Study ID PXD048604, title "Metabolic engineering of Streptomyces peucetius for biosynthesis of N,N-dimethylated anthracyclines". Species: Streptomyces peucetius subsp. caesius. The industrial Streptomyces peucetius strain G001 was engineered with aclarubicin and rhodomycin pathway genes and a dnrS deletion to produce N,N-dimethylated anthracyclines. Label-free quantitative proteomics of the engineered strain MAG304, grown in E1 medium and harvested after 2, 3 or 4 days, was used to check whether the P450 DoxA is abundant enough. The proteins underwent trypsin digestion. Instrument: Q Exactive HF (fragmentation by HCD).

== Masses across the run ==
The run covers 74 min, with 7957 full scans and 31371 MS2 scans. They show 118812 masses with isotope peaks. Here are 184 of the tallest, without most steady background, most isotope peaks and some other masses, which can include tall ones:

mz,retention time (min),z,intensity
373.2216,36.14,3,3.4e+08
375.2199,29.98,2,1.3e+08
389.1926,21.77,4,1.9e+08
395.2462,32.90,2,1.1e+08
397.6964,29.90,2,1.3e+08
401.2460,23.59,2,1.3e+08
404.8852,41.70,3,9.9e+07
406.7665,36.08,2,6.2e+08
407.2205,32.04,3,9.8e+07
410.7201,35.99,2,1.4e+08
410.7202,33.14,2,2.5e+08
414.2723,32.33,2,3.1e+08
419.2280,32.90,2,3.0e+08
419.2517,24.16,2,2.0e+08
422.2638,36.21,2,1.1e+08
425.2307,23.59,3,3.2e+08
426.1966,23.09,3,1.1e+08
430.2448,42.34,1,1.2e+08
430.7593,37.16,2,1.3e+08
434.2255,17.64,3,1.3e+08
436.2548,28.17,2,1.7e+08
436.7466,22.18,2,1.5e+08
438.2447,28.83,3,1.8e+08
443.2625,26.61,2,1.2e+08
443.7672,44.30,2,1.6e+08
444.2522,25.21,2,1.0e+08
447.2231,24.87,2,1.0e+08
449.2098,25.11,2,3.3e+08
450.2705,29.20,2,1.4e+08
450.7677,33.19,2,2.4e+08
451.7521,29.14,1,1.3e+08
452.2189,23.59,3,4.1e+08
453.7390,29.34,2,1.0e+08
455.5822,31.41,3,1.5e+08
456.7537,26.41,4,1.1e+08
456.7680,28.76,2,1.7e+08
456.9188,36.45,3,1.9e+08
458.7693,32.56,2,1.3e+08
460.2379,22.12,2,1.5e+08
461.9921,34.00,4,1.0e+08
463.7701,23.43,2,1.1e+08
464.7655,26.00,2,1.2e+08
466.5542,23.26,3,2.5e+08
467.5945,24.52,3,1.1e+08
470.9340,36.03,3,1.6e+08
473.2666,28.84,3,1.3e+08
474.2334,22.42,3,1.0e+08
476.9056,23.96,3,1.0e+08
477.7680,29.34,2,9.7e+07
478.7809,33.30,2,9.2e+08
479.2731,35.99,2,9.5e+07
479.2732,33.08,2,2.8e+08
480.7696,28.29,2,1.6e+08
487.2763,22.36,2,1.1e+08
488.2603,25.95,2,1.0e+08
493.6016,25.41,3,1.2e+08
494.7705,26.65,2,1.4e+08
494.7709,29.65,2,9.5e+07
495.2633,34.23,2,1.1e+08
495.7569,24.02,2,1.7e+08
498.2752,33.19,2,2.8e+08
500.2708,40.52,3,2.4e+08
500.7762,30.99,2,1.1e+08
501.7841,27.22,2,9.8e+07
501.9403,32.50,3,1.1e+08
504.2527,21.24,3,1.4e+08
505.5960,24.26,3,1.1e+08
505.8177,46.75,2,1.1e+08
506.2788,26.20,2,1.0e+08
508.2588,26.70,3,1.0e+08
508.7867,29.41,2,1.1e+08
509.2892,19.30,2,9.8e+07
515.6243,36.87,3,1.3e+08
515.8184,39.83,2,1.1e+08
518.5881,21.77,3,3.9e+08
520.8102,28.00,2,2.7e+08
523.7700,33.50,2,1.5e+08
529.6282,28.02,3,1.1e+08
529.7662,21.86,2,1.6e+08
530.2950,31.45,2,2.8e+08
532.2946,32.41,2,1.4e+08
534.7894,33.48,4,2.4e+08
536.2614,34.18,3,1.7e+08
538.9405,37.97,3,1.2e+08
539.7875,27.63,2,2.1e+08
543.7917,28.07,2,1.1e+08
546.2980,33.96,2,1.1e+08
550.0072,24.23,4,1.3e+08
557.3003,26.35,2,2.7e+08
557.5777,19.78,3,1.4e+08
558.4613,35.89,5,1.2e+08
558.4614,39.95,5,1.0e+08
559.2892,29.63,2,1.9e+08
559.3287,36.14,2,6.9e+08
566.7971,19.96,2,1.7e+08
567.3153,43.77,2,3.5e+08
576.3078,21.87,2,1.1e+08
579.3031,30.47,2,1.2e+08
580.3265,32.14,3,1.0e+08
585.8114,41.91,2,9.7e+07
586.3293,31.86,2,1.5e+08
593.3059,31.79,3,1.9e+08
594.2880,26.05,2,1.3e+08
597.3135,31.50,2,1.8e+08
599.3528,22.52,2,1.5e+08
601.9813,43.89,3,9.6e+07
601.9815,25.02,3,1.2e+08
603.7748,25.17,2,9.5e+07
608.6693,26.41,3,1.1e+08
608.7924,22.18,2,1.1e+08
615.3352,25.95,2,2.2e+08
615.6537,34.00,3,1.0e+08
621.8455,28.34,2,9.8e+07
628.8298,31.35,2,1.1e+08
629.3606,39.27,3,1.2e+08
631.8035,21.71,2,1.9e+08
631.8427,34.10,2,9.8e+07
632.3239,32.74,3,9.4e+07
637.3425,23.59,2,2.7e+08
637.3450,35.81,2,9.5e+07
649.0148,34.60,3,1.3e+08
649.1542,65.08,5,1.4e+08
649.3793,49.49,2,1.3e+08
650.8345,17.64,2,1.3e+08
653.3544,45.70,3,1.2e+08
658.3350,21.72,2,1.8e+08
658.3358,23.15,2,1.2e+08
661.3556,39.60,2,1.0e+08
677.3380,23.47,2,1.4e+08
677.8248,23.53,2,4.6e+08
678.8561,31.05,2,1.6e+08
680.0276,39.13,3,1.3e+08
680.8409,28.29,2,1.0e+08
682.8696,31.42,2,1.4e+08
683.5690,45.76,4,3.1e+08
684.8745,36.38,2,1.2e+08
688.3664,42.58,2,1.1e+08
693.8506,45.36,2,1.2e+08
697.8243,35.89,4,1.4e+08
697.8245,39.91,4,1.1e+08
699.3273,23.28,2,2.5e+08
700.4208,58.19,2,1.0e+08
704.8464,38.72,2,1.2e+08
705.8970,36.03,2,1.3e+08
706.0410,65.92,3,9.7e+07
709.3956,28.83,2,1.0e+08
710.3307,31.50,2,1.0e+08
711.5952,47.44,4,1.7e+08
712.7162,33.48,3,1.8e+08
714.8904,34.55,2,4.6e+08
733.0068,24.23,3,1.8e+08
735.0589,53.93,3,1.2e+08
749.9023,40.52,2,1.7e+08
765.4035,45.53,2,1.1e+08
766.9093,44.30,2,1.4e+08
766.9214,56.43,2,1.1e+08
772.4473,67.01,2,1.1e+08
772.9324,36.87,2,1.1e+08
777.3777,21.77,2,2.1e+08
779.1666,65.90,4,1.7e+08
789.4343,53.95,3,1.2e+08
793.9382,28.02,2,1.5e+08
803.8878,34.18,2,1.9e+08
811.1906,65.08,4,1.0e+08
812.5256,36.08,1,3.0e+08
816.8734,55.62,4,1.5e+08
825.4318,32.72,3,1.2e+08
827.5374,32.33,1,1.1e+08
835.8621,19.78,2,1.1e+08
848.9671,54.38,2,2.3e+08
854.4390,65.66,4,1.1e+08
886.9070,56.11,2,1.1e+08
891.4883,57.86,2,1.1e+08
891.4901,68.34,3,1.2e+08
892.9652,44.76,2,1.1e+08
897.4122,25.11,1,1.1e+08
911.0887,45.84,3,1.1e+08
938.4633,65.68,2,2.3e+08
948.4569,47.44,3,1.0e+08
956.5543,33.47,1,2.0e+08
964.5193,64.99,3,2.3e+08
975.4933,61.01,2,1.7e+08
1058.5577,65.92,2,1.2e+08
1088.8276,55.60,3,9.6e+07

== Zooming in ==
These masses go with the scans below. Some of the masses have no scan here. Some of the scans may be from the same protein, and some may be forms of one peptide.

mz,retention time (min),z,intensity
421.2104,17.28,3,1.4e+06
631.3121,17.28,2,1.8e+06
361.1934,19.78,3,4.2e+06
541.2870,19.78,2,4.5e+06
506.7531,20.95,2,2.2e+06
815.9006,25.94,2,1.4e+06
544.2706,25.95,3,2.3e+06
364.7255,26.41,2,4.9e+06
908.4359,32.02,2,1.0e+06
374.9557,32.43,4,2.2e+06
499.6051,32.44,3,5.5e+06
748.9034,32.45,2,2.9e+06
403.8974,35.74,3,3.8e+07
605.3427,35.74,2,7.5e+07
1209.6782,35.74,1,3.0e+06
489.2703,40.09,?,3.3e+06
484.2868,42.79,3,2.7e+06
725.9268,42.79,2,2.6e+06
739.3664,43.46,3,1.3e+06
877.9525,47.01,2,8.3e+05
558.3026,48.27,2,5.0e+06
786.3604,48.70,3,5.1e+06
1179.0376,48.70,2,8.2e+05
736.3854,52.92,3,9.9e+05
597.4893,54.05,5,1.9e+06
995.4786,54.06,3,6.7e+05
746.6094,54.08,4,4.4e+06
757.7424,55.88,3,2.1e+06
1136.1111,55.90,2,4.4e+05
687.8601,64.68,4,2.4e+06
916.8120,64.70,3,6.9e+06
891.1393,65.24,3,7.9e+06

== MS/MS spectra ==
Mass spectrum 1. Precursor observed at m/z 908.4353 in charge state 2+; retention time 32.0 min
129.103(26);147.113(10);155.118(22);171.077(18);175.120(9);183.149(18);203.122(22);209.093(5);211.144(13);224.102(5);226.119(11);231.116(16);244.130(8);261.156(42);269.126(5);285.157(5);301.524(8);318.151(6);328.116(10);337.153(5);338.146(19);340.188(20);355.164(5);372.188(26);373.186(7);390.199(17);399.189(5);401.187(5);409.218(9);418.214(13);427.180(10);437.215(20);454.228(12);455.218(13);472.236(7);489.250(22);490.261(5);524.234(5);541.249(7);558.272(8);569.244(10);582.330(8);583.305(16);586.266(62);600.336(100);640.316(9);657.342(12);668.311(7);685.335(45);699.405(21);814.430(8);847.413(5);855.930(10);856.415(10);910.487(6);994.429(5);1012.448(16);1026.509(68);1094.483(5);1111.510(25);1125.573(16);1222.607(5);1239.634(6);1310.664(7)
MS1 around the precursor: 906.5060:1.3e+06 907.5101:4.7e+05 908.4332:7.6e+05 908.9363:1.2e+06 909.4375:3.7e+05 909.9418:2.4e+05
Rank 1: no confident match

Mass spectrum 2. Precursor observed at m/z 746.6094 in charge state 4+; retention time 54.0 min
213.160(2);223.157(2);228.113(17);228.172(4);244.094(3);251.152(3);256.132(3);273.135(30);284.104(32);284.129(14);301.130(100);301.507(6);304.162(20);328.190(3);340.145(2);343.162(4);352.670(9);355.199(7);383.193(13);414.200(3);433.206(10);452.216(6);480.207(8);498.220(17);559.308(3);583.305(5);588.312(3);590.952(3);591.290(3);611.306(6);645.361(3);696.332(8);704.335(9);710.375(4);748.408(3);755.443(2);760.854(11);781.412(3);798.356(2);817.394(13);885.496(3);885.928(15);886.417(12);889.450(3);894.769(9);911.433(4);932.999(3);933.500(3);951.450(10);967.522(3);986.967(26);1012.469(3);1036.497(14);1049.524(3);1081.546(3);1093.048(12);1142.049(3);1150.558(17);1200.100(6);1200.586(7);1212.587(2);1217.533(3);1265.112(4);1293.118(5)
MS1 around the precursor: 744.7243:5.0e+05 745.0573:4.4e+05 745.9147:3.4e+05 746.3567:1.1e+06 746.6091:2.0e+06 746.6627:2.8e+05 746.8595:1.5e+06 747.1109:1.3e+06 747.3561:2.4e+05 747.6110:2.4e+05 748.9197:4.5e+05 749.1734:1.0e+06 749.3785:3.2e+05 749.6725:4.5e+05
Rank 1: YHPGEVDLVAMHLEASGFPIDRDEER as its M+1 isotope
How sure: 99%
Peaks accounted for: y2 (304.162) | y3 (433.206) | y5 (704.335) | y5^2+ (352.670) | y12^2+ (696.332) | y13^2+ (760.854) | y14^2+ (817.394) | y15^2+ (885.928) | y15^3+ (590.952) | y16^2+ (951.450) | y17^2+ (986.967) | y18^2+ (1036.497) | y19^2+ (1093.048) | y20^2+ (1150.558) | y21^2+ (1200.100) | y23^2+ (1293.118) | y24^3+ (894.769) | b2 (301.130) | b7 (798.356) | b8 (911.433) | b10 (1081.546) | b11 (1212.587) | y8-17 (1012.469) | y20-17^2+ (1142.049) | a2 (273.135) | internal-LV (213.160) | internal-HL-28 (223.157) | internal-HL (251.152) | internal-VDL (328.190) | internal-AMH (340.145) | internal-PGEV (383.193) | internal-PGEVD (498.220) | internal-PGEVDL (611.306) | y15^3+ isotope (591.290)

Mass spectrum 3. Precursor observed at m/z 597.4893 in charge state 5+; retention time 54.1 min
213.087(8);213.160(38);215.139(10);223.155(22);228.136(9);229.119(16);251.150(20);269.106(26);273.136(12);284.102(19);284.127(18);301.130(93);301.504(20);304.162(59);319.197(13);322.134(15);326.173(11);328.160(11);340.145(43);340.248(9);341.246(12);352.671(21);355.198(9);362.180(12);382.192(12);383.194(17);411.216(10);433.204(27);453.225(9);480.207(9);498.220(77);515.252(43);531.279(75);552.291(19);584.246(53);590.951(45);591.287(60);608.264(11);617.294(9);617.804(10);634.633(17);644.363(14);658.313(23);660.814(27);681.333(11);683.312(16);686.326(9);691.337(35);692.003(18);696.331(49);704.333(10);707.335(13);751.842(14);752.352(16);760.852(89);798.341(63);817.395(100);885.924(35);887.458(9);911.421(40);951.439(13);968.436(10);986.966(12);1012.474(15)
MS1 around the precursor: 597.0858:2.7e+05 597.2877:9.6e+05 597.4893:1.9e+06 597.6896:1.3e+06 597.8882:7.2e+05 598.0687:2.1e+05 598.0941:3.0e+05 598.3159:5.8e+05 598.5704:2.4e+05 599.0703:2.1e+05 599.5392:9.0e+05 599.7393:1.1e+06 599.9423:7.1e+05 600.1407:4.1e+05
Rank 1: YHPGEVDLVAMHLEASGFPIDRDEER as its M+1 isotope
How sure: 99%
Peaks accounted for: y2 (304.162) | y3 (433.204) | y5 (704.333) | y5^2+ (352.671) | y8^2+ (515.252) | y10^2+ (617.294) | y11^2+ (660.814) | y12^2+ (696.331) | y13^2+ (760.852) | y14^2+ (817.395) | y15^2+ (885.924) | y15^3+ (590.951) | y16^2+ (951.439) | y16^3+ (634.633) | y17^2+ (986.966) | y17^3+ (658.313) | y18^3+ (691.337) | b2 (301.130) | b5 (584.246) | b6 (683.312) | b7 (798.341) | b8 (911.421) | y5-18 (686.326) | y8-17 (1012.474) | y13-18^2+ (751.842) | a2 (273.136) | internal-LV (213.160) | internal-HL-28 (223.155) | internal-EV (229.119) | internal-HL (251.150) | internal-MH (269.106) | internal-PID (326.173) | internal-AMH (340.145) | internal-MHL (382.192) | internal-PGEV (383.194) | internal-AMHL (453.225) | internal-PGEVD (498.220) | y15^3+ isotope (591.287)

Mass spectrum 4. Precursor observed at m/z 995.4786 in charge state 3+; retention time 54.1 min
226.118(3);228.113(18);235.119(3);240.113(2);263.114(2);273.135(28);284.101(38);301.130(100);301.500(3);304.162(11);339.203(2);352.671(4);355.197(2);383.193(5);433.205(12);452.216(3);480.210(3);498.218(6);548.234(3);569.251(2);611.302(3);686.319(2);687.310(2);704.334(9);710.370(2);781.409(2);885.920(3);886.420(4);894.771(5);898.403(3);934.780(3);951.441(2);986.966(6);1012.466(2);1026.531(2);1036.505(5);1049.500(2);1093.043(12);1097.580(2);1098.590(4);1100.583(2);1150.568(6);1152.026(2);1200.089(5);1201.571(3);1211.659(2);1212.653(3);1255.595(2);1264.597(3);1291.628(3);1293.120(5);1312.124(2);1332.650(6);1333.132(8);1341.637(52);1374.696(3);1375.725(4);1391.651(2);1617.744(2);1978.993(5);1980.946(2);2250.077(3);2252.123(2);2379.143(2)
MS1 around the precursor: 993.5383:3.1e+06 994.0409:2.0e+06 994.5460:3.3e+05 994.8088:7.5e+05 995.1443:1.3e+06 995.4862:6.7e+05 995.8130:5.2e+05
Rank 1: YHPGEVDLVAMHLEASGFPIDRDEER as its M+2 isotope
How sure: 99%
Peaks accounted for: y2 (304.162) | y3 (433.205) | y4 (548.234) | y5 (704.334) | y5^2+ (352.671) | y12 (1391.651) | y15^2+ (885.920) | y16^2+ (951.441) | y17^2+ (986.966) | y18^2+ (1036.505) | y19^2+ (1093.043) | y21^2+ (1200.089) | y22^2+ (1264.597) | y23^2+ (1293.120) | y24^2+ (1341.637) | y24^3+ (894.771) | b2 (301.130) | y5-18 (686.319) | y5-17 (687.310) | y8-17 (1012.466) | y22-18^2+ (1255.595) | y24-18^2+ (1332.650) | y24-17^2+ (1333.132) | a2 (273.135) | internal-HP (235.119) | internal-PGEV (383.193) | internal-PGEVD (498.218) | internal-PGEVDL (611.302) | y15^2+ isotope (886.420)

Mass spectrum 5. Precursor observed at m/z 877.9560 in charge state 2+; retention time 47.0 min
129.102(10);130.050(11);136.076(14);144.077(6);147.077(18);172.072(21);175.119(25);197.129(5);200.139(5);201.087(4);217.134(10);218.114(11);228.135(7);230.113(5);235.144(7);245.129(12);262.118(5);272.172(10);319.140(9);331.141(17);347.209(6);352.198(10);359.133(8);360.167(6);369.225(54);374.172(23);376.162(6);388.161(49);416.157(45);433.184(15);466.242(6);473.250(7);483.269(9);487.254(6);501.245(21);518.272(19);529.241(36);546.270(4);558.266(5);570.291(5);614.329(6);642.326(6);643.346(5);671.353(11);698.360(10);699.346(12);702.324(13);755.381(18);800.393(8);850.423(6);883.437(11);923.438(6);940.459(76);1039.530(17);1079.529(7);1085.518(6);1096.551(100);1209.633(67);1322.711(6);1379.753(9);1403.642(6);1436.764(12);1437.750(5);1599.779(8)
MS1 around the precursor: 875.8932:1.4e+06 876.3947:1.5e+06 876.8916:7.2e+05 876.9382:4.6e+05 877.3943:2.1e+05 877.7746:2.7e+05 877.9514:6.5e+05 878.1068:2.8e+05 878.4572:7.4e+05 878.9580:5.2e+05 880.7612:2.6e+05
Rank 1: (+57.02)-GGFGGILGVGQGSQNPPR
How sure: 40%
Peaks accounted for: y1 (175.119) | y2 (272.172) | y3 (369.225) | y4 (483.269) | y6 (698.360) | y7 (755.381) | y8 (883.437) | y9 (940.459) | y10 (1039.530) | y11 (1096.551) | y12 (1209.633) | y13 (1322.711) | y14 (1379.753) | y15 (1436.764) | b2 (172.072) | b3 (319.140) | b4 (376.162) | b5 (433.184) | b6 (546.270) | y3-17 (352.198) | y4-17 (466.242) | y9-17 (923.438) | y11-17 (1079.529) | a2 (144.077) | a6 (518.272) | internal-GGI (228.135) | internal-GFG (262.118)

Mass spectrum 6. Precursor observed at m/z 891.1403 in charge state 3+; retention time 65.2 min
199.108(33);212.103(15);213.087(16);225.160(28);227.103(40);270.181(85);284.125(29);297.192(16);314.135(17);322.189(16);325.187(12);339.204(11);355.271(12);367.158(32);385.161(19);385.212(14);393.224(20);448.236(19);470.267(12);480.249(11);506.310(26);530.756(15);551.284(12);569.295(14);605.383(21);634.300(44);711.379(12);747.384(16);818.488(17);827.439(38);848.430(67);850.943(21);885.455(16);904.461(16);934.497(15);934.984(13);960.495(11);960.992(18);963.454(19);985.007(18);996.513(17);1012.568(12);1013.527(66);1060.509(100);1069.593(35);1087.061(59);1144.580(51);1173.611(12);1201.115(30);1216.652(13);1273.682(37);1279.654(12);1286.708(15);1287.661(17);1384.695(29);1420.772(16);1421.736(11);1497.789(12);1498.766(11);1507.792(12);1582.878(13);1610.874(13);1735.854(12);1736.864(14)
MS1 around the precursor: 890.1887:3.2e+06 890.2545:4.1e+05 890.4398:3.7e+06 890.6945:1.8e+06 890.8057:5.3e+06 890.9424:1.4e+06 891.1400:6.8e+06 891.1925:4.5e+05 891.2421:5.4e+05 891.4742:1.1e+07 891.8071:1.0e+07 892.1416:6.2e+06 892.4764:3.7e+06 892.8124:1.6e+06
Rank 1: LGVLDFGTVDRLPGGLPDTIGEC(+57.02)LR as its M+1 isotope
How sure: 99%
Source protein: AarF/ABC1/UbiB kinase family protein (OGH68_24275, A0ABY6IEI9)
Peaks accounted for: y3 (448.236) | y5 (634.300) | y6 (747.384) | y7 (848.430) | y8 (963.454) | y9 (1060.509) | y9^2+ (530.756) | y12 (1287.661) | y13 (1384.695) | y15^2+ (827.439) | y17^2+ (934.497) | y18^2+ (985.007) | y19^2+ (1013.527) | y20^2+ (1087.061) | y21^2+ (1144.580) | y22^2+ (1201.115) | b3 (270.181) | b11 (1173.611) | b12 (1286.708) | b15 (1497.789) | b16 (1610.874) | internal-PGG (212.103) | internal-PD (213.087) | internal-PDT (314.135) | internal-LPGG (325.187) | internal-GVLD (385.212)

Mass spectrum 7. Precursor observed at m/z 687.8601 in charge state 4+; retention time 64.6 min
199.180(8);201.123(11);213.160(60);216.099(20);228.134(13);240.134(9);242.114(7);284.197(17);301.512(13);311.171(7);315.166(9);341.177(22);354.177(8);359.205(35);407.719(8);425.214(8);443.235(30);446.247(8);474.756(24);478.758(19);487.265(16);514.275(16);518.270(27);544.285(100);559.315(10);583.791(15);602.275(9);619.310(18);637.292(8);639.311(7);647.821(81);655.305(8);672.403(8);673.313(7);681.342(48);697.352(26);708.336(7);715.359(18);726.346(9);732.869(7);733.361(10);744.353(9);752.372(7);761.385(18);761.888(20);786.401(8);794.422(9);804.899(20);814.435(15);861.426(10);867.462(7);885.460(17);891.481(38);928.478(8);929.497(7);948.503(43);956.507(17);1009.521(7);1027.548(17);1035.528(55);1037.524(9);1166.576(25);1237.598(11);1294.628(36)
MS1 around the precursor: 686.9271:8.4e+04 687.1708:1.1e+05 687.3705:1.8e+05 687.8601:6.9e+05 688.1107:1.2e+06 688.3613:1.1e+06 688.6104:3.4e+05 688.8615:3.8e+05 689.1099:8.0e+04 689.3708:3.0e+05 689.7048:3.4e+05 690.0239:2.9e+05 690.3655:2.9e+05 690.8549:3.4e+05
Rank 1: VIASTGADVAAALSGAVGAMSGPLHGGAPSR
How sure: 99%
Source protein: citrate synthase (unknown stereospecificity) (OGH68_15845, A0ABY6I728)
Peaks accounted for: y3 (359.205) | y5 (487.265) | y6 (544.285) | y7 (681.342) | y7^2+ (341.177) | y8 (794.422) | y9 (891.481) | y9^2+ (446.247) | y10 (948.503) | y10^2+ (474.756) | y11 (1035.528) | y11^2+ (518.270) | y12 (1166.576) | y12^2+ (583.791) | y13 (1237.598) | y13^2+ (619.310) | y14 (1294.628) | y14^2+ (647.821) | y15^2+ (697.352) | y16^2+ (732.869) | y17^2+ (761.385) | y18^2+ (804.899) | y19^2+ (861.426) | b2 (213.160) | b3 (284.197) | b8 (715.359) | b9 (814.435) | b10 (885.460) | b11 (956.507) | b12 (1027.548) | y14-17^2+ (639.311) | y17-18^2+ (752.372) | b10-18 (867.462) | b12-18 (1009.521) | internal-LS (201.123) | internal-SGA (216.099) | internal-GAV (228.134) | internal-SGP (242.114) | internal-SGAV (315.166) | y17^2+ isotope (761.888)

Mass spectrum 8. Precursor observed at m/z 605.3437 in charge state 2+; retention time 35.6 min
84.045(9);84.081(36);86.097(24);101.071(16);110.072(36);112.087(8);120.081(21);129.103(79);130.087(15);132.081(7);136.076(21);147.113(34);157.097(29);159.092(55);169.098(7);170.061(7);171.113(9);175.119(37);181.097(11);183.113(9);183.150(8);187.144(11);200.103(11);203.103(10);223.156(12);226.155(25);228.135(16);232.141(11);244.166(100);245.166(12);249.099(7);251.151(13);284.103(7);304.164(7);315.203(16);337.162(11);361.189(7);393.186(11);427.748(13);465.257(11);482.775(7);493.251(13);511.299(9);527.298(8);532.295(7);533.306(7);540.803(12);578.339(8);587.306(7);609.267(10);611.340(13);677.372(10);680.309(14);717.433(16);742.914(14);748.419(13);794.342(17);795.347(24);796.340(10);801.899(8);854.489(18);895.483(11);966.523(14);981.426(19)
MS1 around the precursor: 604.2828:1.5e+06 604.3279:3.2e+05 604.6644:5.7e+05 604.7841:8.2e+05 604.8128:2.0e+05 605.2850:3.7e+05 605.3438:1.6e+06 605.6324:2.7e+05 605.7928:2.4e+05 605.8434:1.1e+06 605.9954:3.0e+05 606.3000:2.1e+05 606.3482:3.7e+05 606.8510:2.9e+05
Rank 1: GVAQHIAAFAPK
How sure: 99%
Peaks accounted for: y1 (147.113) | y2 (244.166) | y3 (315.203) | y5 (533.306) | y7 (717.433) | y8 (854.489) | y8^2+ (427.748) | y10^2+ (527.298) | b2 (157.097) | b3 (228.135) | b5 (493.251) | b7 (677.372) | b8 (748.419) | b9 (895.483) | b10 (966.523) | b11^2+ (532.295) | y1-17 (130.087) | y2-18 (226.155) | a2 (129.103) | a5 (465.257) | internal-AP (169.098) | internal-VA (171.113) | internal-AQ (200.103) | internal-HI-28 (223.156) | internal-HI (251.151) | internal-AQH (337.162) | internal-AAFA (361.189) | immonium Q-17 (84.045) | immonium K-17 (84.081) | immonium L/I (86.097) | immonium Q (101.071) | immonium H (110.072) | immonium F (120.081)

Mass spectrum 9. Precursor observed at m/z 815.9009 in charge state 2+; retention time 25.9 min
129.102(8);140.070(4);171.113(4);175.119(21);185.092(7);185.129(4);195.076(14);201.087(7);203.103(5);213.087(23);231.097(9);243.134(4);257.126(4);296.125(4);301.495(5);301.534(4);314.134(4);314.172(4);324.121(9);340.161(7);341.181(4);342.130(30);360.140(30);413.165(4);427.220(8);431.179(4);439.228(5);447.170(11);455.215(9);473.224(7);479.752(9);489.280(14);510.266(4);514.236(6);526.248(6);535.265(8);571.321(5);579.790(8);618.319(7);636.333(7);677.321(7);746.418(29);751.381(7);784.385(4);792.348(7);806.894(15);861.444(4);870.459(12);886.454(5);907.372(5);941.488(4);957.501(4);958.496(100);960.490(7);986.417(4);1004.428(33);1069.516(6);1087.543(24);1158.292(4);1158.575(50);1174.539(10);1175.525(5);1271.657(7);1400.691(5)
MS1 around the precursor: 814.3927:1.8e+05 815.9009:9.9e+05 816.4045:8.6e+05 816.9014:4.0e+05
Rank 1: ETEIAEPDKEGGSLR
How sure: 99%
Source protein: citrate synthase (unknown stereospecificity) (OGH68_15845, A0ABY6I728)
Peaks accounted for: y1 (175.119) | y5 (489.280) | y6 (618.319) | y7 (746.418) | y8 (861.444) | y9 (958.496) | y9^2+ (479.752) | y10 (1087.543) | y11 (1158.575) | y11^2+ (579.790) | y12 (1271.657) | y12^2+ (636.333) | y13 (1400.691) | y14^2+ (751.381) | b2 (231.097) | b3 (360.140) | b4 (473.224) | y10-18 (1069.516) | y10-18^2+ (535.265) | b2-18 (213.087) | b3-18 (342.130) | b4-18 (455.215) | b5-18 (526.248) | a2 (203.103) | precursor-18^2+ (806.894) | internal-IA (185.129) | internal-AE (201.087) | internal-EI (243.134) | internal-EIA (314.172) | internal-PDK (341.181) | internal-AEPD (413.165)

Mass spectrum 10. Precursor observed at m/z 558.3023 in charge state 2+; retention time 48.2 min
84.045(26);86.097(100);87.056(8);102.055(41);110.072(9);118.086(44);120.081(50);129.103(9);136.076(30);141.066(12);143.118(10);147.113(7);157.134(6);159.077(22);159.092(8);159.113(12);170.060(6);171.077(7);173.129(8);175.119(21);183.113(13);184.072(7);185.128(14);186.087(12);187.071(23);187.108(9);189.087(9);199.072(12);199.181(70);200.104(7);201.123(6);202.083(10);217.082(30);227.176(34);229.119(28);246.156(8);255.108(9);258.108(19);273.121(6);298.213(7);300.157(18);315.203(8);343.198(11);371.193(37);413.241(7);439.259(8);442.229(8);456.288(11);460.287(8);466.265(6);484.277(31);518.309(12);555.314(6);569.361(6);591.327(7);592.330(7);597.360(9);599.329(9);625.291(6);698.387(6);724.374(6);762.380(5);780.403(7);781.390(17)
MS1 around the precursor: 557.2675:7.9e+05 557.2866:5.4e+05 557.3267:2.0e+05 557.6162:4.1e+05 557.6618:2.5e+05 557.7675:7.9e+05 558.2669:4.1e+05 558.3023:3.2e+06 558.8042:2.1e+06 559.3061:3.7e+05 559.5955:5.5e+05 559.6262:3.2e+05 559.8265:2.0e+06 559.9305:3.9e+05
Rank 1: LLADAIANSEV
How sure: 99%
Peaks accounted for: y1 (118.086) | b2 (227.176) | b3 (298.213) | b4 (413.241) | b5 (484.277) | b6 (597.360) | y2-18 (229.119) | b5-18 (466.265) | a2 (199.181) | internal-ANS-18 (255.108) | internal-ADA (258.108) | internal-ANS (273.121) | internal-LAD (300.157) | internal-LADA (371.193) | immonium E-18 (84.045) | immonium L/I (86.097) | immonium N (87.056) | immonium E (102.055)

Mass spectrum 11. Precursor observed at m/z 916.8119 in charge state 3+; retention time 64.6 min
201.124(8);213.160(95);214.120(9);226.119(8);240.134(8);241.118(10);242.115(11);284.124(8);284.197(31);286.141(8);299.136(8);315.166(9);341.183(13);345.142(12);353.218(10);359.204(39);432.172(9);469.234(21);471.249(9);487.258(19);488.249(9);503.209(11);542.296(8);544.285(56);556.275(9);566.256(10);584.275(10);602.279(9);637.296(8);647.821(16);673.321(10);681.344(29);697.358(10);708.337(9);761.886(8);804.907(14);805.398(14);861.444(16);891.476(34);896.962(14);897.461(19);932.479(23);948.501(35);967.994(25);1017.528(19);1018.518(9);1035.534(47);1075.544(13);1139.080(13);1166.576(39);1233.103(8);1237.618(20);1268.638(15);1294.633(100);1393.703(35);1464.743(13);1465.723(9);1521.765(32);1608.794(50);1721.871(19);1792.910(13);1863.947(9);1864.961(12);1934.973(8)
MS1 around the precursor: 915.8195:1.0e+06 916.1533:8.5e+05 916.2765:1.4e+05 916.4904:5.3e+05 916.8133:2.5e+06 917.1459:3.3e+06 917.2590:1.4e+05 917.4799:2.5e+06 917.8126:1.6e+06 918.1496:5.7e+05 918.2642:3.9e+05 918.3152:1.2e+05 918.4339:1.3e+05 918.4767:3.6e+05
Same neutral mass as scan 7, in a different charge state and at about the same time. Shared peaks include scan 7's y11, y12, y13, y14, y14^2+, y15^2+, y18^2+ and y19^2+.
Rank 1: VIASTGADVAAALSGAVGAMSGPLHGGAPSR
How sure: 99%
Source protein: citrate synthase (unknown stereospecificity) (OGH68_15845, A0ABY6I728)
Peaks accounted for: y3 (359.204) | y5 (487.258) | y6 (544.285) | y7 (681.344) | y9 (891.476) | y10 (948.501) | y11 (1035.534) | y12 (1166.576) | y13 (1237.618) | y14 (1294.633) | y14^2+ (647.821) | y15 (1393.703) | y15^2+ (697.358) | y16 (1464.743) | y17 (1521.765) | y18 (1608.794) | y18^2+ (804.907) | y19 (1721.871) | y19^2+ (861.444) | y20 (1792.910) | y20^2+ (896.962) | y21 (1863.947) | y21^2+ (932.479) | y22 (1934.973) | y22^2+ (967.994) | y23^2+ (1017.528) | y26^2+ (1139.080) | y28^2+ (1233.103) | y29^2+ (1268.638) | b2 (213.160) | b3 (284.197) | y11-17 (1018.518) | b4-18 (353.218) | internal-LS (201.124) | internal-AAA (214.120) | internal-GAP (226.119) | internal-SGP (242.115) | internal-ADV (286.141) | internal-SGAV (315.166) | internal-TGAD (345.142) | y20^2+ isotope (897.461) | y21 isotope (1864.961)

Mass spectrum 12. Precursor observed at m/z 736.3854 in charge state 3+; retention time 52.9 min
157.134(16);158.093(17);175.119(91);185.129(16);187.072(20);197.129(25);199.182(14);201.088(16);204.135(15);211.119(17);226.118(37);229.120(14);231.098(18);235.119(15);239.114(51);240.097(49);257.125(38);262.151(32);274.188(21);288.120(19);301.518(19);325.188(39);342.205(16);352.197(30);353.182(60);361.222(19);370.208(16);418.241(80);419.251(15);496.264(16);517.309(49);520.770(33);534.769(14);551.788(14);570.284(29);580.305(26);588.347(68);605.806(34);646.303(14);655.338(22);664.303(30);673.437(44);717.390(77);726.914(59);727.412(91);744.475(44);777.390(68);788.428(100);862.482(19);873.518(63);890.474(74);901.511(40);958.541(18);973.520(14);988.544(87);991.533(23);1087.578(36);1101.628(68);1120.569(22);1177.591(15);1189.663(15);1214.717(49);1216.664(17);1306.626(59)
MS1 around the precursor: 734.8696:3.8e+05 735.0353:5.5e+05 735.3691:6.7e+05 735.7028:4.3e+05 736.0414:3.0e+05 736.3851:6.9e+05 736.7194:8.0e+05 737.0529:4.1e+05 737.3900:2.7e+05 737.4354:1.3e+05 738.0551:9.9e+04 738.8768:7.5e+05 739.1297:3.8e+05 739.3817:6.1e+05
Rank 1: RYEGGTLLTEGELAEAVGVSR
How sure: 99%
Source protein: GntR family transcriptional regulator (OGH68_19000, A0ABY6I8M3)
Peaks accounted for: y1 (175.119) | y2 (262.151) | y3 (361.222) | y4 (418.241) | y5 (517.309) | y6 (588.347) | y7 (717.390) | y8 (788.428) | y9 (901.511) | y11 (1087.578) | b6 (664.303) | b7 (777.390) | b8 (890.474) | b9^2+ (496.264) | b10 (1120.569) | b11 (1177.591) | b12 (1306.626) | y1-17 (158.093) | b9-18 (973.520) | a8 (862.482) | internal-LA-28 (157.134) | internal-LA (185.129) | internal-EG (187.072) | internal-AE (201.088) | internal-TE (231.098) | internal-TEG (288.120)

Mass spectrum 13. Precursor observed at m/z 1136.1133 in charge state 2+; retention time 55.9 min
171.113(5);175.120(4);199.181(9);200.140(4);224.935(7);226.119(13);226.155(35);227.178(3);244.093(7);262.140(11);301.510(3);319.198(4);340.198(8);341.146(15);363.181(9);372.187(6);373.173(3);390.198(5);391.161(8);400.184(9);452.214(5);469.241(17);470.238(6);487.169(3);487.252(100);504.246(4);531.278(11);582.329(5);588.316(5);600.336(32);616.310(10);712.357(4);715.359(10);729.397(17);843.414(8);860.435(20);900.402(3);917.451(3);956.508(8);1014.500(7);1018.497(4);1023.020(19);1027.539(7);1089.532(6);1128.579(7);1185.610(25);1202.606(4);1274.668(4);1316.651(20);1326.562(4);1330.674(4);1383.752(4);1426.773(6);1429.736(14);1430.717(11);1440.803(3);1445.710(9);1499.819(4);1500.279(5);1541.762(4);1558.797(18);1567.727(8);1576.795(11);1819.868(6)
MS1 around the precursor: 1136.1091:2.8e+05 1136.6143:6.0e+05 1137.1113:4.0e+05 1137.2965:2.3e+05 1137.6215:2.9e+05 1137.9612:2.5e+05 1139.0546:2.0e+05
Rank 1: LIPKNEFLMGTALQDLPQDK
How sure: 99%
Peaks accounted for: y2 (262.140) | y3 (390.198) | y4 (487.252) | y5 (600.336) | y6 (715.359) | y7 (843.414) | y8 (956.508) | y9 (1027.539) | y10 (1128.579) | y11 (1185.610) | y12 (1316.651) | y13 (1429.736) | y14 (1576.795) | y16 (1819.868) | y18^2+ (1023.020) | b2 (227.178) | y3-18 (372.187) | y3-17 (373.173) | y4-18 (469.241) | y5-18 (582.329) | y14-18 (1558.797) | y18-17^2+ (1014.500) | a2 (199.181) | internal-PQ (226.119) | internal-PK (226.155) | internal-NE (244.093) | internal-PKN (340.198) | internal-PQD (341.146) | internal-NEF (391.161) | internal-NEFL (504.246) | internal-PKNEF (616.310) | internal-PKNEFL (729.397)

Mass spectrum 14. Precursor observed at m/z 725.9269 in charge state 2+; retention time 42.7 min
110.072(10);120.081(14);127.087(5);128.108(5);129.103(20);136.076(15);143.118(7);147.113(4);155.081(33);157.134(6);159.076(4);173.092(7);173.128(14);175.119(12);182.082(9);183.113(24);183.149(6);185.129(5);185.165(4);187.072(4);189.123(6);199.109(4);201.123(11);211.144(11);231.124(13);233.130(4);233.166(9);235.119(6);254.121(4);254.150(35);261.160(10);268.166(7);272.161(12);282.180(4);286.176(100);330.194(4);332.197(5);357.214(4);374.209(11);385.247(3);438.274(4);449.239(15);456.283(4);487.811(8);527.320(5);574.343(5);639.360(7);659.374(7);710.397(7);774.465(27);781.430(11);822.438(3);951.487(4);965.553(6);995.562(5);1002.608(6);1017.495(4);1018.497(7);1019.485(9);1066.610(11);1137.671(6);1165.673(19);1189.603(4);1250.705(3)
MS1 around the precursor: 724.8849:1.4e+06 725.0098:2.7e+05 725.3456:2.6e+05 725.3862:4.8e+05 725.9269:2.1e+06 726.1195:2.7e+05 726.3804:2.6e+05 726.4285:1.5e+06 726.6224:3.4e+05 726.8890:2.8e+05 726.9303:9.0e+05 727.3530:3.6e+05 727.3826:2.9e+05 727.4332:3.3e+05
Rank 1: VTALAAKHPLYPGL
How sure: 99%
Peaks accounted for: y2 (189.123) | y3 (286.176) | y4 (449.239) | y6 (659.374) | y9 (995.562) | y10 (1066.610) | y12 (1250.705) | b2 (201.123) | b3 (272.161) | b4 (385.247) | b5 (456.283) | b6 (527.320) | b10 (1002.608) | b11 (1165.673) | y3-18 (268.166) | b2-18 (183.113) | b3-18 (254.150) | b5-18 (438.274) | b8-18 (774.465) | b11-18^2+ (574.343) | a2 (173.128) | a11 (1137.671) | internal-PG-28 (127.087) | internal-PG (155.081) | internal-AL-28 (157.134) | internal-TA (173.092) | internal-PL-28 (183.149) | internal-AL (185.129) | internal-PL (211.144) | internal-HP (235.119) | internal-TALA (357.214) | internal-PLY (374.209) | immonium H (110.072) | immonium Y (136.076)

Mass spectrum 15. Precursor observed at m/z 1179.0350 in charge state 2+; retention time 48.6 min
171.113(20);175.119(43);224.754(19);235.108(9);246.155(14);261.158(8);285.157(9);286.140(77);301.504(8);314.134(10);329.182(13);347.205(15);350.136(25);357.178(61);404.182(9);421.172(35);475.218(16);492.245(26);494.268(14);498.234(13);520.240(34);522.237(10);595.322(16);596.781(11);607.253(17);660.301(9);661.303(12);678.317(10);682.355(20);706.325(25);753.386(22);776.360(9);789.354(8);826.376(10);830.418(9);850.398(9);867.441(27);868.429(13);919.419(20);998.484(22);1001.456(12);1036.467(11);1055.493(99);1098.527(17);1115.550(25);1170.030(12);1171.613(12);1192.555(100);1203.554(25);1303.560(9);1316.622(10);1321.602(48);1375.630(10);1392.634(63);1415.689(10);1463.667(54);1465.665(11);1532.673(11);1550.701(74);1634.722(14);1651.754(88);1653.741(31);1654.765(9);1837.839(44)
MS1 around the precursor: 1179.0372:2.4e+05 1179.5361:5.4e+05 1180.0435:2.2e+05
Rank 1: AVDAYWTSAAEHGMNASTFTAR
How sure: 99%
Source protein: citrate synthase (unknown stereospecificity) (OGH68_15845, A0ABY6I728)
Peaks accounted for: y1 (175.119) | y2 (246.155) | y3 (347.205) | y4 (494.268) | y5 (595.322) | y6 (682.355) | y7 (753.386) | y8 (867.441) | y9 (998.484) | y10 (1055.493) | y11 (1192.555) | y11^2+ (596.781) | y12 (1321.602) | y12^2+ (661.303) | y13 (1392.634) | y14 (1463.667) | y15 (1550.701) | y16 (1651.754) | y16^2+ (826.376) | y17 (1837.839) | y17^2+ (919.419) | b2 (171.113) | b3 (286.140) | b4 (357.178) | b5 (520.240) | b6 (706.325) | b10 (1036.467) | y8-17 (850.398) | y15-18 (1532.673) | y16-17 (1634.722) | b7-18 (789.354) | a4 (329.182) | a5 (492.245) | precursor-18^2+ (1170.030) | internal-AY (235.108) | internal-DAY (350.136) | internal-AYWT (522.237)

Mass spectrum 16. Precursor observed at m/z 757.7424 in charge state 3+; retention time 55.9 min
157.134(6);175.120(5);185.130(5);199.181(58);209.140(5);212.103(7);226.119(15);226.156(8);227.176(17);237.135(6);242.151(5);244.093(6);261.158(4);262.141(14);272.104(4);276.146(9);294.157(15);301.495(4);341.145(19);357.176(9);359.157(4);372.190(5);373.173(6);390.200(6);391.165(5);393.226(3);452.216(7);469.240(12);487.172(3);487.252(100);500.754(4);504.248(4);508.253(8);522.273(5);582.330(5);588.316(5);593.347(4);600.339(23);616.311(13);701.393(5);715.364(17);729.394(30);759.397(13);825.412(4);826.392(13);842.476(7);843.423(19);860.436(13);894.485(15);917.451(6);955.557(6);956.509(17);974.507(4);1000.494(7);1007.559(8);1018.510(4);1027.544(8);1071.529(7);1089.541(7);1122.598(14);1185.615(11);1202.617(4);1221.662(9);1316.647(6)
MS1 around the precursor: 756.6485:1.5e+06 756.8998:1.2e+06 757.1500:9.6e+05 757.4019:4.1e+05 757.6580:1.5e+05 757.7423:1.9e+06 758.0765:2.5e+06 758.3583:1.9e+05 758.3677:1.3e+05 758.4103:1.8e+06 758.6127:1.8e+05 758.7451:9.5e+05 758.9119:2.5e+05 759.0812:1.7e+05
Same neutral mass as scan 13, in a different charge state and at about the same time. The peaks in common include scan 13's y4, y5, y6, y7, y8, y9, y11 and y12.
Rank 1: LIPKNEFLMGTALQDLPQDK
How sure: 99%
Peaks accounted for: y2 (262.141) | y3 (390.200) | y4 (487.252) | y5 (600.339) | y6 (715.364) | y7 (843.423) | y8 (956.509) | y9 (1027.544) | y11 (1185.615) | y12 (1316.647) | y17^2+ (974.507) | b2 (227.176) | b7 (842.476) | b8 (955.557) | y3-18 (372.190) | y3-17 (373.173) | y4-18 (469.240) | y5-18 (582.330) | y7-18 (825.412) | y7-17 (826.392) | a2 (199.181) | internal-AL-28 (157.134) | internal-AL (185.130) | internal-PQ (226.119) | internal-PK (226.156) | internal-LQ (242.151) | internal-NE (244.093) | internal-FL (261.158) | internal-PQD (341.145) | internal-LQD (357.176) | internal-NEF (391.165) | internal-NEFL (504.248) | internal-PKNEF (616.311) | internal-PKNEFL (729.394)
Likely interfering peptide: GVHVDIPLQAYFR, 2+, precursor 757.91. Ions: y1 (175.120) | b3 (294.157) | b4 (393.226) | b5 (508.253) | y7 (894.485) | y9 (1122.598) | y10 (1221.662)

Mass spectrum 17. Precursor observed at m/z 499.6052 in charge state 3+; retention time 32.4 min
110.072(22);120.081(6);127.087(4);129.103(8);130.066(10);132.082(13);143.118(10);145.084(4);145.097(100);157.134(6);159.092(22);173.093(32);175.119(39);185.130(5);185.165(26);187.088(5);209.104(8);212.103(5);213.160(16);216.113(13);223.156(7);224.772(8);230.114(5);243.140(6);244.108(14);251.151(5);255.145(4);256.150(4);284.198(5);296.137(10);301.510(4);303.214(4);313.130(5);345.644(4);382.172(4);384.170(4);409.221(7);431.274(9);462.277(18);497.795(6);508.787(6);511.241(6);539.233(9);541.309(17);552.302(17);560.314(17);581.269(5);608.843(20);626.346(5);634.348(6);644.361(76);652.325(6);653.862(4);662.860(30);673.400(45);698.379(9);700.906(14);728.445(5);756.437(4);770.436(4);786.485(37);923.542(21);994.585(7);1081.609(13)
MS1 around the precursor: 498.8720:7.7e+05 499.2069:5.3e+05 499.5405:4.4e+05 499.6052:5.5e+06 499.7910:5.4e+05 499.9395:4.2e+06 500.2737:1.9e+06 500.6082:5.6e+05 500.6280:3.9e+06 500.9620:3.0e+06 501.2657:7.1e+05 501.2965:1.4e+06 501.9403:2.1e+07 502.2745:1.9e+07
Rank 1: TAGWSAHILEQKR
How sure: 99%
Source protein: citrate synthase (unknown stereospecificity) (OGH68_15845, A0ABY6I728)
Peaks accounted for: y1 (175.119) | y2 (303.214) | y3 (431.274) | y4 (560.314) | y5 (673.400) | y6 (786.485) | y7 (923.542) | y7^2+ (462.277) | y8 (994.585) | y8^2+ (497.795) | y9 (1081.609) | y9^2+ (541.309) | y10^2+ (634.348) | y11^2+ (662.860) | y12^2+ (698.379) | b2 (173.093) | b3 (230.114) | y11-18^2+ (653.862) | b3-18 (212.103) | a2 (145.097) | internal-AH (209.104) | internal-GW-28 (216.113) | internal-HI-28 (223.156) | internal-GW (244.108) | internal-HI (251.151) | internal-SAH (296.137) | internal-SAHI (409.221) | immonium H (110.072) | immonium W (159.092)

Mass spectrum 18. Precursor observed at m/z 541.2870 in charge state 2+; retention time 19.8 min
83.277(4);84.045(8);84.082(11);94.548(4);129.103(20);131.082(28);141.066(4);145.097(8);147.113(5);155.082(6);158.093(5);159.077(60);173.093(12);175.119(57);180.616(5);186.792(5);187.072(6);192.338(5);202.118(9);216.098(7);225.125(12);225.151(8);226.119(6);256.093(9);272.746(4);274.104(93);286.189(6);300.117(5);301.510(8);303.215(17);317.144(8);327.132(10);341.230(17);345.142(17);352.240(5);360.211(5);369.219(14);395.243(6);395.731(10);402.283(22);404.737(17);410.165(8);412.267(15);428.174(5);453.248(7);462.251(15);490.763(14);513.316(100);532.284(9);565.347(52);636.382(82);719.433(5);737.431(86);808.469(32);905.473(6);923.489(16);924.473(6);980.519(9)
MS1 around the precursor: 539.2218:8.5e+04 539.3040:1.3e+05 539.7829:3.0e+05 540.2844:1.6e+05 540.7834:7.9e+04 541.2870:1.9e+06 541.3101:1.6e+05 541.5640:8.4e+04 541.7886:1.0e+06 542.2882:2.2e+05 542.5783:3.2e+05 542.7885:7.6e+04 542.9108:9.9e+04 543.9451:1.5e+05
Rank 1: TGDATAYVKR
How sure: 99%
Source protein: citrate synthase (unknown stereospecificity) (OGH68_15845, A0ABY6I728)
Peaks accounted for: y1 (175.119) | y2 (303.215) | y3 (402.283) | y4 (565.347) | y5 (636.382) | y6 (737.431) | y6^2+ (369.219) | y7 (808.469) | y7^2+ (404.737) | y8 (923.489) | y8^2+ (462.251) | y9 (980.519) | y9^2+ (490.763) | b2 (159.077) | b3 (274.104) | b4 (345.142) | y1-17 (158.093) | y2-17 (286.189) | y6-18^2+ (360.211) | y7-18^2+ (395.731) | y8-18^2+ (453.248) | b2-18 (141.066) | b3-18 (256.093) | b4-18 (327.132) | b5-18 (428.174) | a2 (131.082) | a4 (317.144) | precursor-18^2+ (532.284) | internal-AT-28 (145.097) | internal-AT-18 (155.082) | internal-AT (173.093) | internal-DA (187.072) | immonium K-17 (84.082)

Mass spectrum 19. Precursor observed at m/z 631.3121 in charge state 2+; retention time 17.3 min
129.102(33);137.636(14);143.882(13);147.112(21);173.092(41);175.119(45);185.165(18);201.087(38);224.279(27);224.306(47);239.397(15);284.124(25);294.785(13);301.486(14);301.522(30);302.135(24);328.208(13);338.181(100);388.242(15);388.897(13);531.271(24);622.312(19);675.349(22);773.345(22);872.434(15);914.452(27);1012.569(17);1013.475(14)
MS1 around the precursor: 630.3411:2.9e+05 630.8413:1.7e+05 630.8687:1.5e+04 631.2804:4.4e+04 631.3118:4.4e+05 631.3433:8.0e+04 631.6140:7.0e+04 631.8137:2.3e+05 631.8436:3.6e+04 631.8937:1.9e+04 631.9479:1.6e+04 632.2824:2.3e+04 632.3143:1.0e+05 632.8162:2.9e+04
Rank 1: AETAVDSAEGRR
How sure: 90%
Peaks accounted for: y1 (175.119) | y3 (388.242) | y6 (675.349) | y6^2+ (338.181) | y10^2+ (531.271) | b2 (201.087) | b3 (302.135) | b3-18 (284.124) | a2 (173.092) | precursor-18^2+ (622.312)

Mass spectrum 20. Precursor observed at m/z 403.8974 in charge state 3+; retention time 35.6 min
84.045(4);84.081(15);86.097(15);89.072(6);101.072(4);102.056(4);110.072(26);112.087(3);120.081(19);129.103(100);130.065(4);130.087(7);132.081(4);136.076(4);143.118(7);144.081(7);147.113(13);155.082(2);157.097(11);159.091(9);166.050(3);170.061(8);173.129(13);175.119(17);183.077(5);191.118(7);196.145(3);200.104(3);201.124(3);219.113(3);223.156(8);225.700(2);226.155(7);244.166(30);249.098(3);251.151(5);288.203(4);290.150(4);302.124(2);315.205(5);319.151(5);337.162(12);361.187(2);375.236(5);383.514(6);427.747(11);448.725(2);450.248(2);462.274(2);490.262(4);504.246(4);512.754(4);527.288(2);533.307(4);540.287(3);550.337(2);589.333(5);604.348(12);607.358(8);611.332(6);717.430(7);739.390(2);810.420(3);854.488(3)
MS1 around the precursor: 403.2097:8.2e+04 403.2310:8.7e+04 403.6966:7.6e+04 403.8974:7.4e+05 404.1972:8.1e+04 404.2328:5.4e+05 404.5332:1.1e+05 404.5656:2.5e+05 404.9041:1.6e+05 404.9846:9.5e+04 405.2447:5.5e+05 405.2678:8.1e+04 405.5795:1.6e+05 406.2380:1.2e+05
The same neutral mass as scan 8, at another charge and at about the same time. Recurring here: scan 8's y1, y2, y3, y5, y7, y8, y8^2+ and y10^2+.
Rank 1: GVAQHIAAFAPK
How sure: 99%
Peaks accounted for: y1 (147.113) | y2 (244.166) | y3 (315.205) | y4 (462.274) | y5 (533.307) | y6 (604.348) | y7 (717.430) | y8 (854.488) | y8^2+ (427.747) | y10^2+ (527.288) | b2 (157.097) | y1-17 (130.087) | y2-18 (226.155) | a2 (129.103) | internal-AF-28 (191.118) | internal-AQ (200.104) | internal-AF (219.113) | internal-HI-28 (223.156) | internal-HI (251.151) | internal-AAF (290.150) | internal-AQH (337.162) | internal-AAFA (361.187) | internal-AQHI (450.248) | immonium Q-17 (84.045) | immonium K-17 (84.081) | immonium L/I (86.097) | immonium Q (101.072) | immonium H (110.072) | immonium F (120.081)

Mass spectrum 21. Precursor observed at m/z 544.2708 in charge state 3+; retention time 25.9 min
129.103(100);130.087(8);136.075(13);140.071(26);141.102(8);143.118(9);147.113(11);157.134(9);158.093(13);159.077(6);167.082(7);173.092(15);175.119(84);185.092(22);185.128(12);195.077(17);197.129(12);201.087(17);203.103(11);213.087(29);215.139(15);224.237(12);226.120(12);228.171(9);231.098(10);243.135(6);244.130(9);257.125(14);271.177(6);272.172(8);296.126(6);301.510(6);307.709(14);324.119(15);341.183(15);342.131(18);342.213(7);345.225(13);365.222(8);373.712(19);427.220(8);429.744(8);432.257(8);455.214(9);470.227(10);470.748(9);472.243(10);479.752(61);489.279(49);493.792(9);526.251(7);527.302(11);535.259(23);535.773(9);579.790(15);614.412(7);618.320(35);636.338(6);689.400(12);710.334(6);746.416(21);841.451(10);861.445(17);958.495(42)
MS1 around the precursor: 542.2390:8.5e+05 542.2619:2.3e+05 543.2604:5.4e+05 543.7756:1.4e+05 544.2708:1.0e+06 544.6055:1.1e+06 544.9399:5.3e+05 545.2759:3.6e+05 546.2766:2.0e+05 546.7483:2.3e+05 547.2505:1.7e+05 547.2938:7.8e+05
Same neutral mass as scan 9, in a different charge state and at about the same time. Shared peaks include scan 9's y5, y6, y7, y8, y9, y9^2+, y11^2+ and y12^2+.
Rank 1: ETEIAEPDKEGGSLR
How sure: 99%
Source protein: citrate synthase (unknown stereospecificity) (OGH68_15845, A0ABY6I728)
Peaks accounted for: y1 (175.119) | y4 (432.257) | y5 (489.279) | y6 (618.320) | y7 (746.416) | y7^2+ (373.712) | y8 (861.445) | y9 (958.495) | y9^2+ (479.752) | y11^2+ (579.790) | y12^2+ (636.338) | b2 (231.098) | y1-17 (158.093) | y2-17 (271.177) | y9-18^2+ (470.748) | b2-18 (213.087) | b3-18 (342.131) | b4-18 (455.214) | b5-18 (526.251) | a2 (203.103) | internal-IA-28 (157.134) | internal-AE-28 (173.092) | internal-IA (185.128) | internal-AE (201.087) | internal-EI-28 (215.139) | internal-EI (243.135) | internal-DK (244.130) | internal-PDK (341.183) | internal-EPDK (470.227)

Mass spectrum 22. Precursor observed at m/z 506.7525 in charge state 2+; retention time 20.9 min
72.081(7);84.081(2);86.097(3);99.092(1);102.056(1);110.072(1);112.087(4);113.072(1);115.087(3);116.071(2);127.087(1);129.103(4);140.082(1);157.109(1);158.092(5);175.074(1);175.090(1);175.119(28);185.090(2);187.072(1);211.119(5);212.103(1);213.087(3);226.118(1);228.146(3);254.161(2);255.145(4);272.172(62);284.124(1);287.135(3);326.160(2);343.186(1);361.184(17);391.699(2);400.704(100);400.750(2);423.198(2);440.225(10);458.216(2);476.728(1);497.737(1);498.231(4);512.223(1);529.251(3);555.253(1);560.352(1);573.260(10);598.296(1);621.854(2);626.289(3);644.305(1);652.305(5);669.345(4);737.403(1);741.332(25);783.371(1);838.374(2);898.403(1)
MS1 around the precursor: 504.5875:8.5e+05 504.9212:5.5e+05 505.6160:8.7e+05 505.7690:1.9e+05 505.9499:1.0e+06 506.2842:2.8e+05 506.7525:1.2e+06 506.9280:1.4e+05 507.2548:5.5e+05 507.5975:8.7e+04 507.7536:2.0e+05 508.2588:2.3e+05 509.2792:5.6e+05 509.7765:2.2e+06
Rank 1: WRGEPDPR
How sure: 95%
Source protein: citrate synthase (unknown stereospecificity) (OGH68_15845, A0ABY6I728)
Peaks accounted for: y1 (175.119) | y2 (272.172) | b2 (343.186) | b4 (529.251) | b6 (741.332) | y1-18 (157.109) | y1-17 (158.092) | y2-18 (254.161) | y2-17 (255.145) | y6-18 (652.305) | b2-17 (326.160) | b4-17 (512.223) | internal-GEP (284.124) | internal-RGEP (440.225) | immonium E (102.056) | immonium R-17 (112.087)

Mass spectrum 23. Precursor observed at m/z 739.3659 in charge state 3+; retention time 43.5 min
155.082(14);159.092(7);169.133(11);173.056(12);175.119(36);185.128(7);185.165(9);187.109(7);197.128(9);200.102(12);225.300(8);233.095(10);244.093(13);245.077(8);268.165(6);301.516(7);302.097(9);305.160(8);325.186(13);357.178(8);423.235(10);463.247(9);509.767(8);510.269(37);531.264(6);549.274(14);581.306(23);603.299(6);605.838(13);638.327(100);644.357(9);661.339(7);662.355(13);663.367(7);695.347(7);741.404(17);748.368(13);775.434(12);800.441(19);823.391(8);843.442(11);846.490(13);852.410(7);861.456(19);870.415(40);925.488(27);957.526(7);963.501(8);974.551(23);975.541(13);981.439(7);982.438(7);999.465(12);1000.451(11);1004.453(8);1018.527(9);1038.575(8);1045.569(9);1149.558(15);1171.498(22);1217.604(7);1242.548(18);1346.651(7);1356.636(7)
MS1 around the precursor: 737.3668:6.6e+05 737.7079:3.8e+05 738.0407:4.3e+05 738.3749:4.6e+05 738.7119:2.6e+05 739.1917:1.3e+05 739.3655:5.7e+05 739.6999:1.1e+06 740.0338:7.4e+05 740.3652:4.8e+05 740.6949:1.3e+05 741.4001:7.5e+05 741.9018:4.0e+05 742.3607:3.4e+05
Rank 1: GAAPVQHSILAGDEMTGASTFR
How sure: 99%
Peaks accounted for: y1 (175.119) | y3 (423.235) | y4 (510.269) | y5 (581.306) | y6 (638.327) | y8 (870.415) | y9 (999.465) | y11 (1171.498) | y12 (1242.548) | b3 (200.102) | b7 (661.339) | b8 (748.368) | b9 (861.456) | b10 (974.551) | b11 (1045.569) | b13 (1217.604) | b14 (1346.651) | y2-17 (305.160) | y8-18 (852.410) | y9-18 (981.439) | y9-17 (982.438) | b9-18 (843.442) | b10-17 (957.526) | internal-PV-28 (169.133) | internal-GD (173.056) | internal-LA (185.128) | internal-PV (197.128) | internal-MT (233.095) | internal-AGD (244.093) | internal-DE (245.077) | internal-APV (268.165) | internal-GDE (302.097) | internal-PVQ (325.186) | internal-LAGD (357.178) | internal-PVQHS (549.274)

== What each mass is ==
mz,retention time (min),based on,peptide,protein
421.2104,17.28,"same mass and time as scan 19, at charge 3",AETAVDSAEGRR,-
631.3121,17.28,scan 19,AETAVDSAEGRR,-
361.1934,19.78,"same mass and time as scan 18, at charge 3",TGDATAYVKR,citrate synthase (unknown stereospecificity) (A0ABY6I728)
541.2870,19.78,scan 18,TGDATAYVKR,citrate synthase (unknown stereospecificity) (A0ABY6I728)
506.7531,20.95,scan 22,WRGEPDPR,citrate synthase (unknown stereospecificity) (A0ABY6I728)
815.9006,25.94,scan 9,ETEIAEPDKEGGSLR,citrate synthase (unknown stereospecificity) (A0ABY6I728)
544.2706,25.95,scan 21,ETEIAEPDKEGGSLR,citrate synthase (unknown stereospecificity) (A0ABY6I728)
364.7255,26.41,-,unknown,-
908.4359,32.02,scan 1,unknown,-
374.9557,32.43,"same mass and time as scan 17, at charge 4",TAGWSAHILEQKR,citrate synthase (unknown stereospecificity) (A0ABY6I728)
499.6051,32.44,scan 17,TAGWSAHILEQKR,citrate synthase (unknown stereospecificity) (A0ABY6I728)
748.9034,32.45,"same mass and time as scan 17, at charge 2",TAGWSAHILEQKR,citrate synthase (unknown stereospecificity) (A0ABY6I728)
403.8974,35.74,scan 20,GVAQHIAAFAPK,-
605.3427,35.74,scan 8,GVAQHIAAFAPK,-
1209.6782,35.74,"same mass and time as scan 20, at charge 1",GVAQHIAAFAPK,-
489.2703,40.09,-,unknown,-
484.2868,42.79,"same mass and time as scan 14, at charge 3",VTALAAKHPLYPGL,-
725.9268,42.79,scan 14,VTALAAKHPLYPGL,-
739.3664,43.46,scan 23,GAAPVQHSILAGDEMTGASTFR,-
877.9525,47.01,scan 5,(+57.02)-GGFGGILGVGQGSQNPPR (only a guess),-
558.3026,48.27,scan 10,LLADAIANSEV,-
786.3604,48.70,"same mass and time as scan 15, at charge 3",AVDAYWTSAAEHGMNASTFTAR,citrate synthase (unknown stereospecificity) (A0ABY6I728)
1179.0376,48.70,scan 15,AVDAYWTSAAEHGMNASTFTAR,citrate synthase (unknown stereospecificity) (A0ABY6I728)
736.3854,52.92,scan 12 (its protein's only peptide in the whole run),RYEGGTLLTEGELAEAVGVSR,GntR family transcriptional regulator (A0ABY6I8M3) (rests on one peptide)
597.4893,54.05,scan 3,YHPGEVDLVAMHLEASGFPIDRDEER as its M+1 isotope,-
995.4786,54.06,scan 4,YHPGEVDLVAMHLEASGFPIDRDEER as its M+2 isotope,-
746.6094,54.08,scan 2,YHPGEVDLVAMHLEASGFPIDRDEER as its M+1 isotope,-
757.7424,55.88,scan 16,LIPKNEFLMGTALQDLPQDK,-
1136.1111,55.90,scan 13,LIPKNEFLMGTALQDLPQDK,-
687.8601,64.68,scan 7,VIASTGADVAAALSGAVGAMSGPLHGGAPSR,citrate synthase (unknown stereospecificity) (A0ABY6I728)
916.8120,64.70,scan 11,VIASTGADVAAALSGAVGAMSGPLHGGAPSR,citrate synthase (unknown stereospecificity) (A0ABY6I728)
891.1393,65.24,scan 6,LGVLDFGTVDRLPGGLPDTIGEC(+57.02)LR as its M+1 isotope,AarF/ABC1/UbiB kinase family protein (A0ABY6IEI9)

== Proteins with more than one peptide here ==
- Scans 7, 9, 11, 15, 17, 18, 21 and 22: 6 peptides of citrate synthase (unknown stereospecificity) (OGH68_15845, A0ABY6I728). These scans cover residues 15-29, 149-156, 160-212, 223-232 and 324-336 of its 366 residues.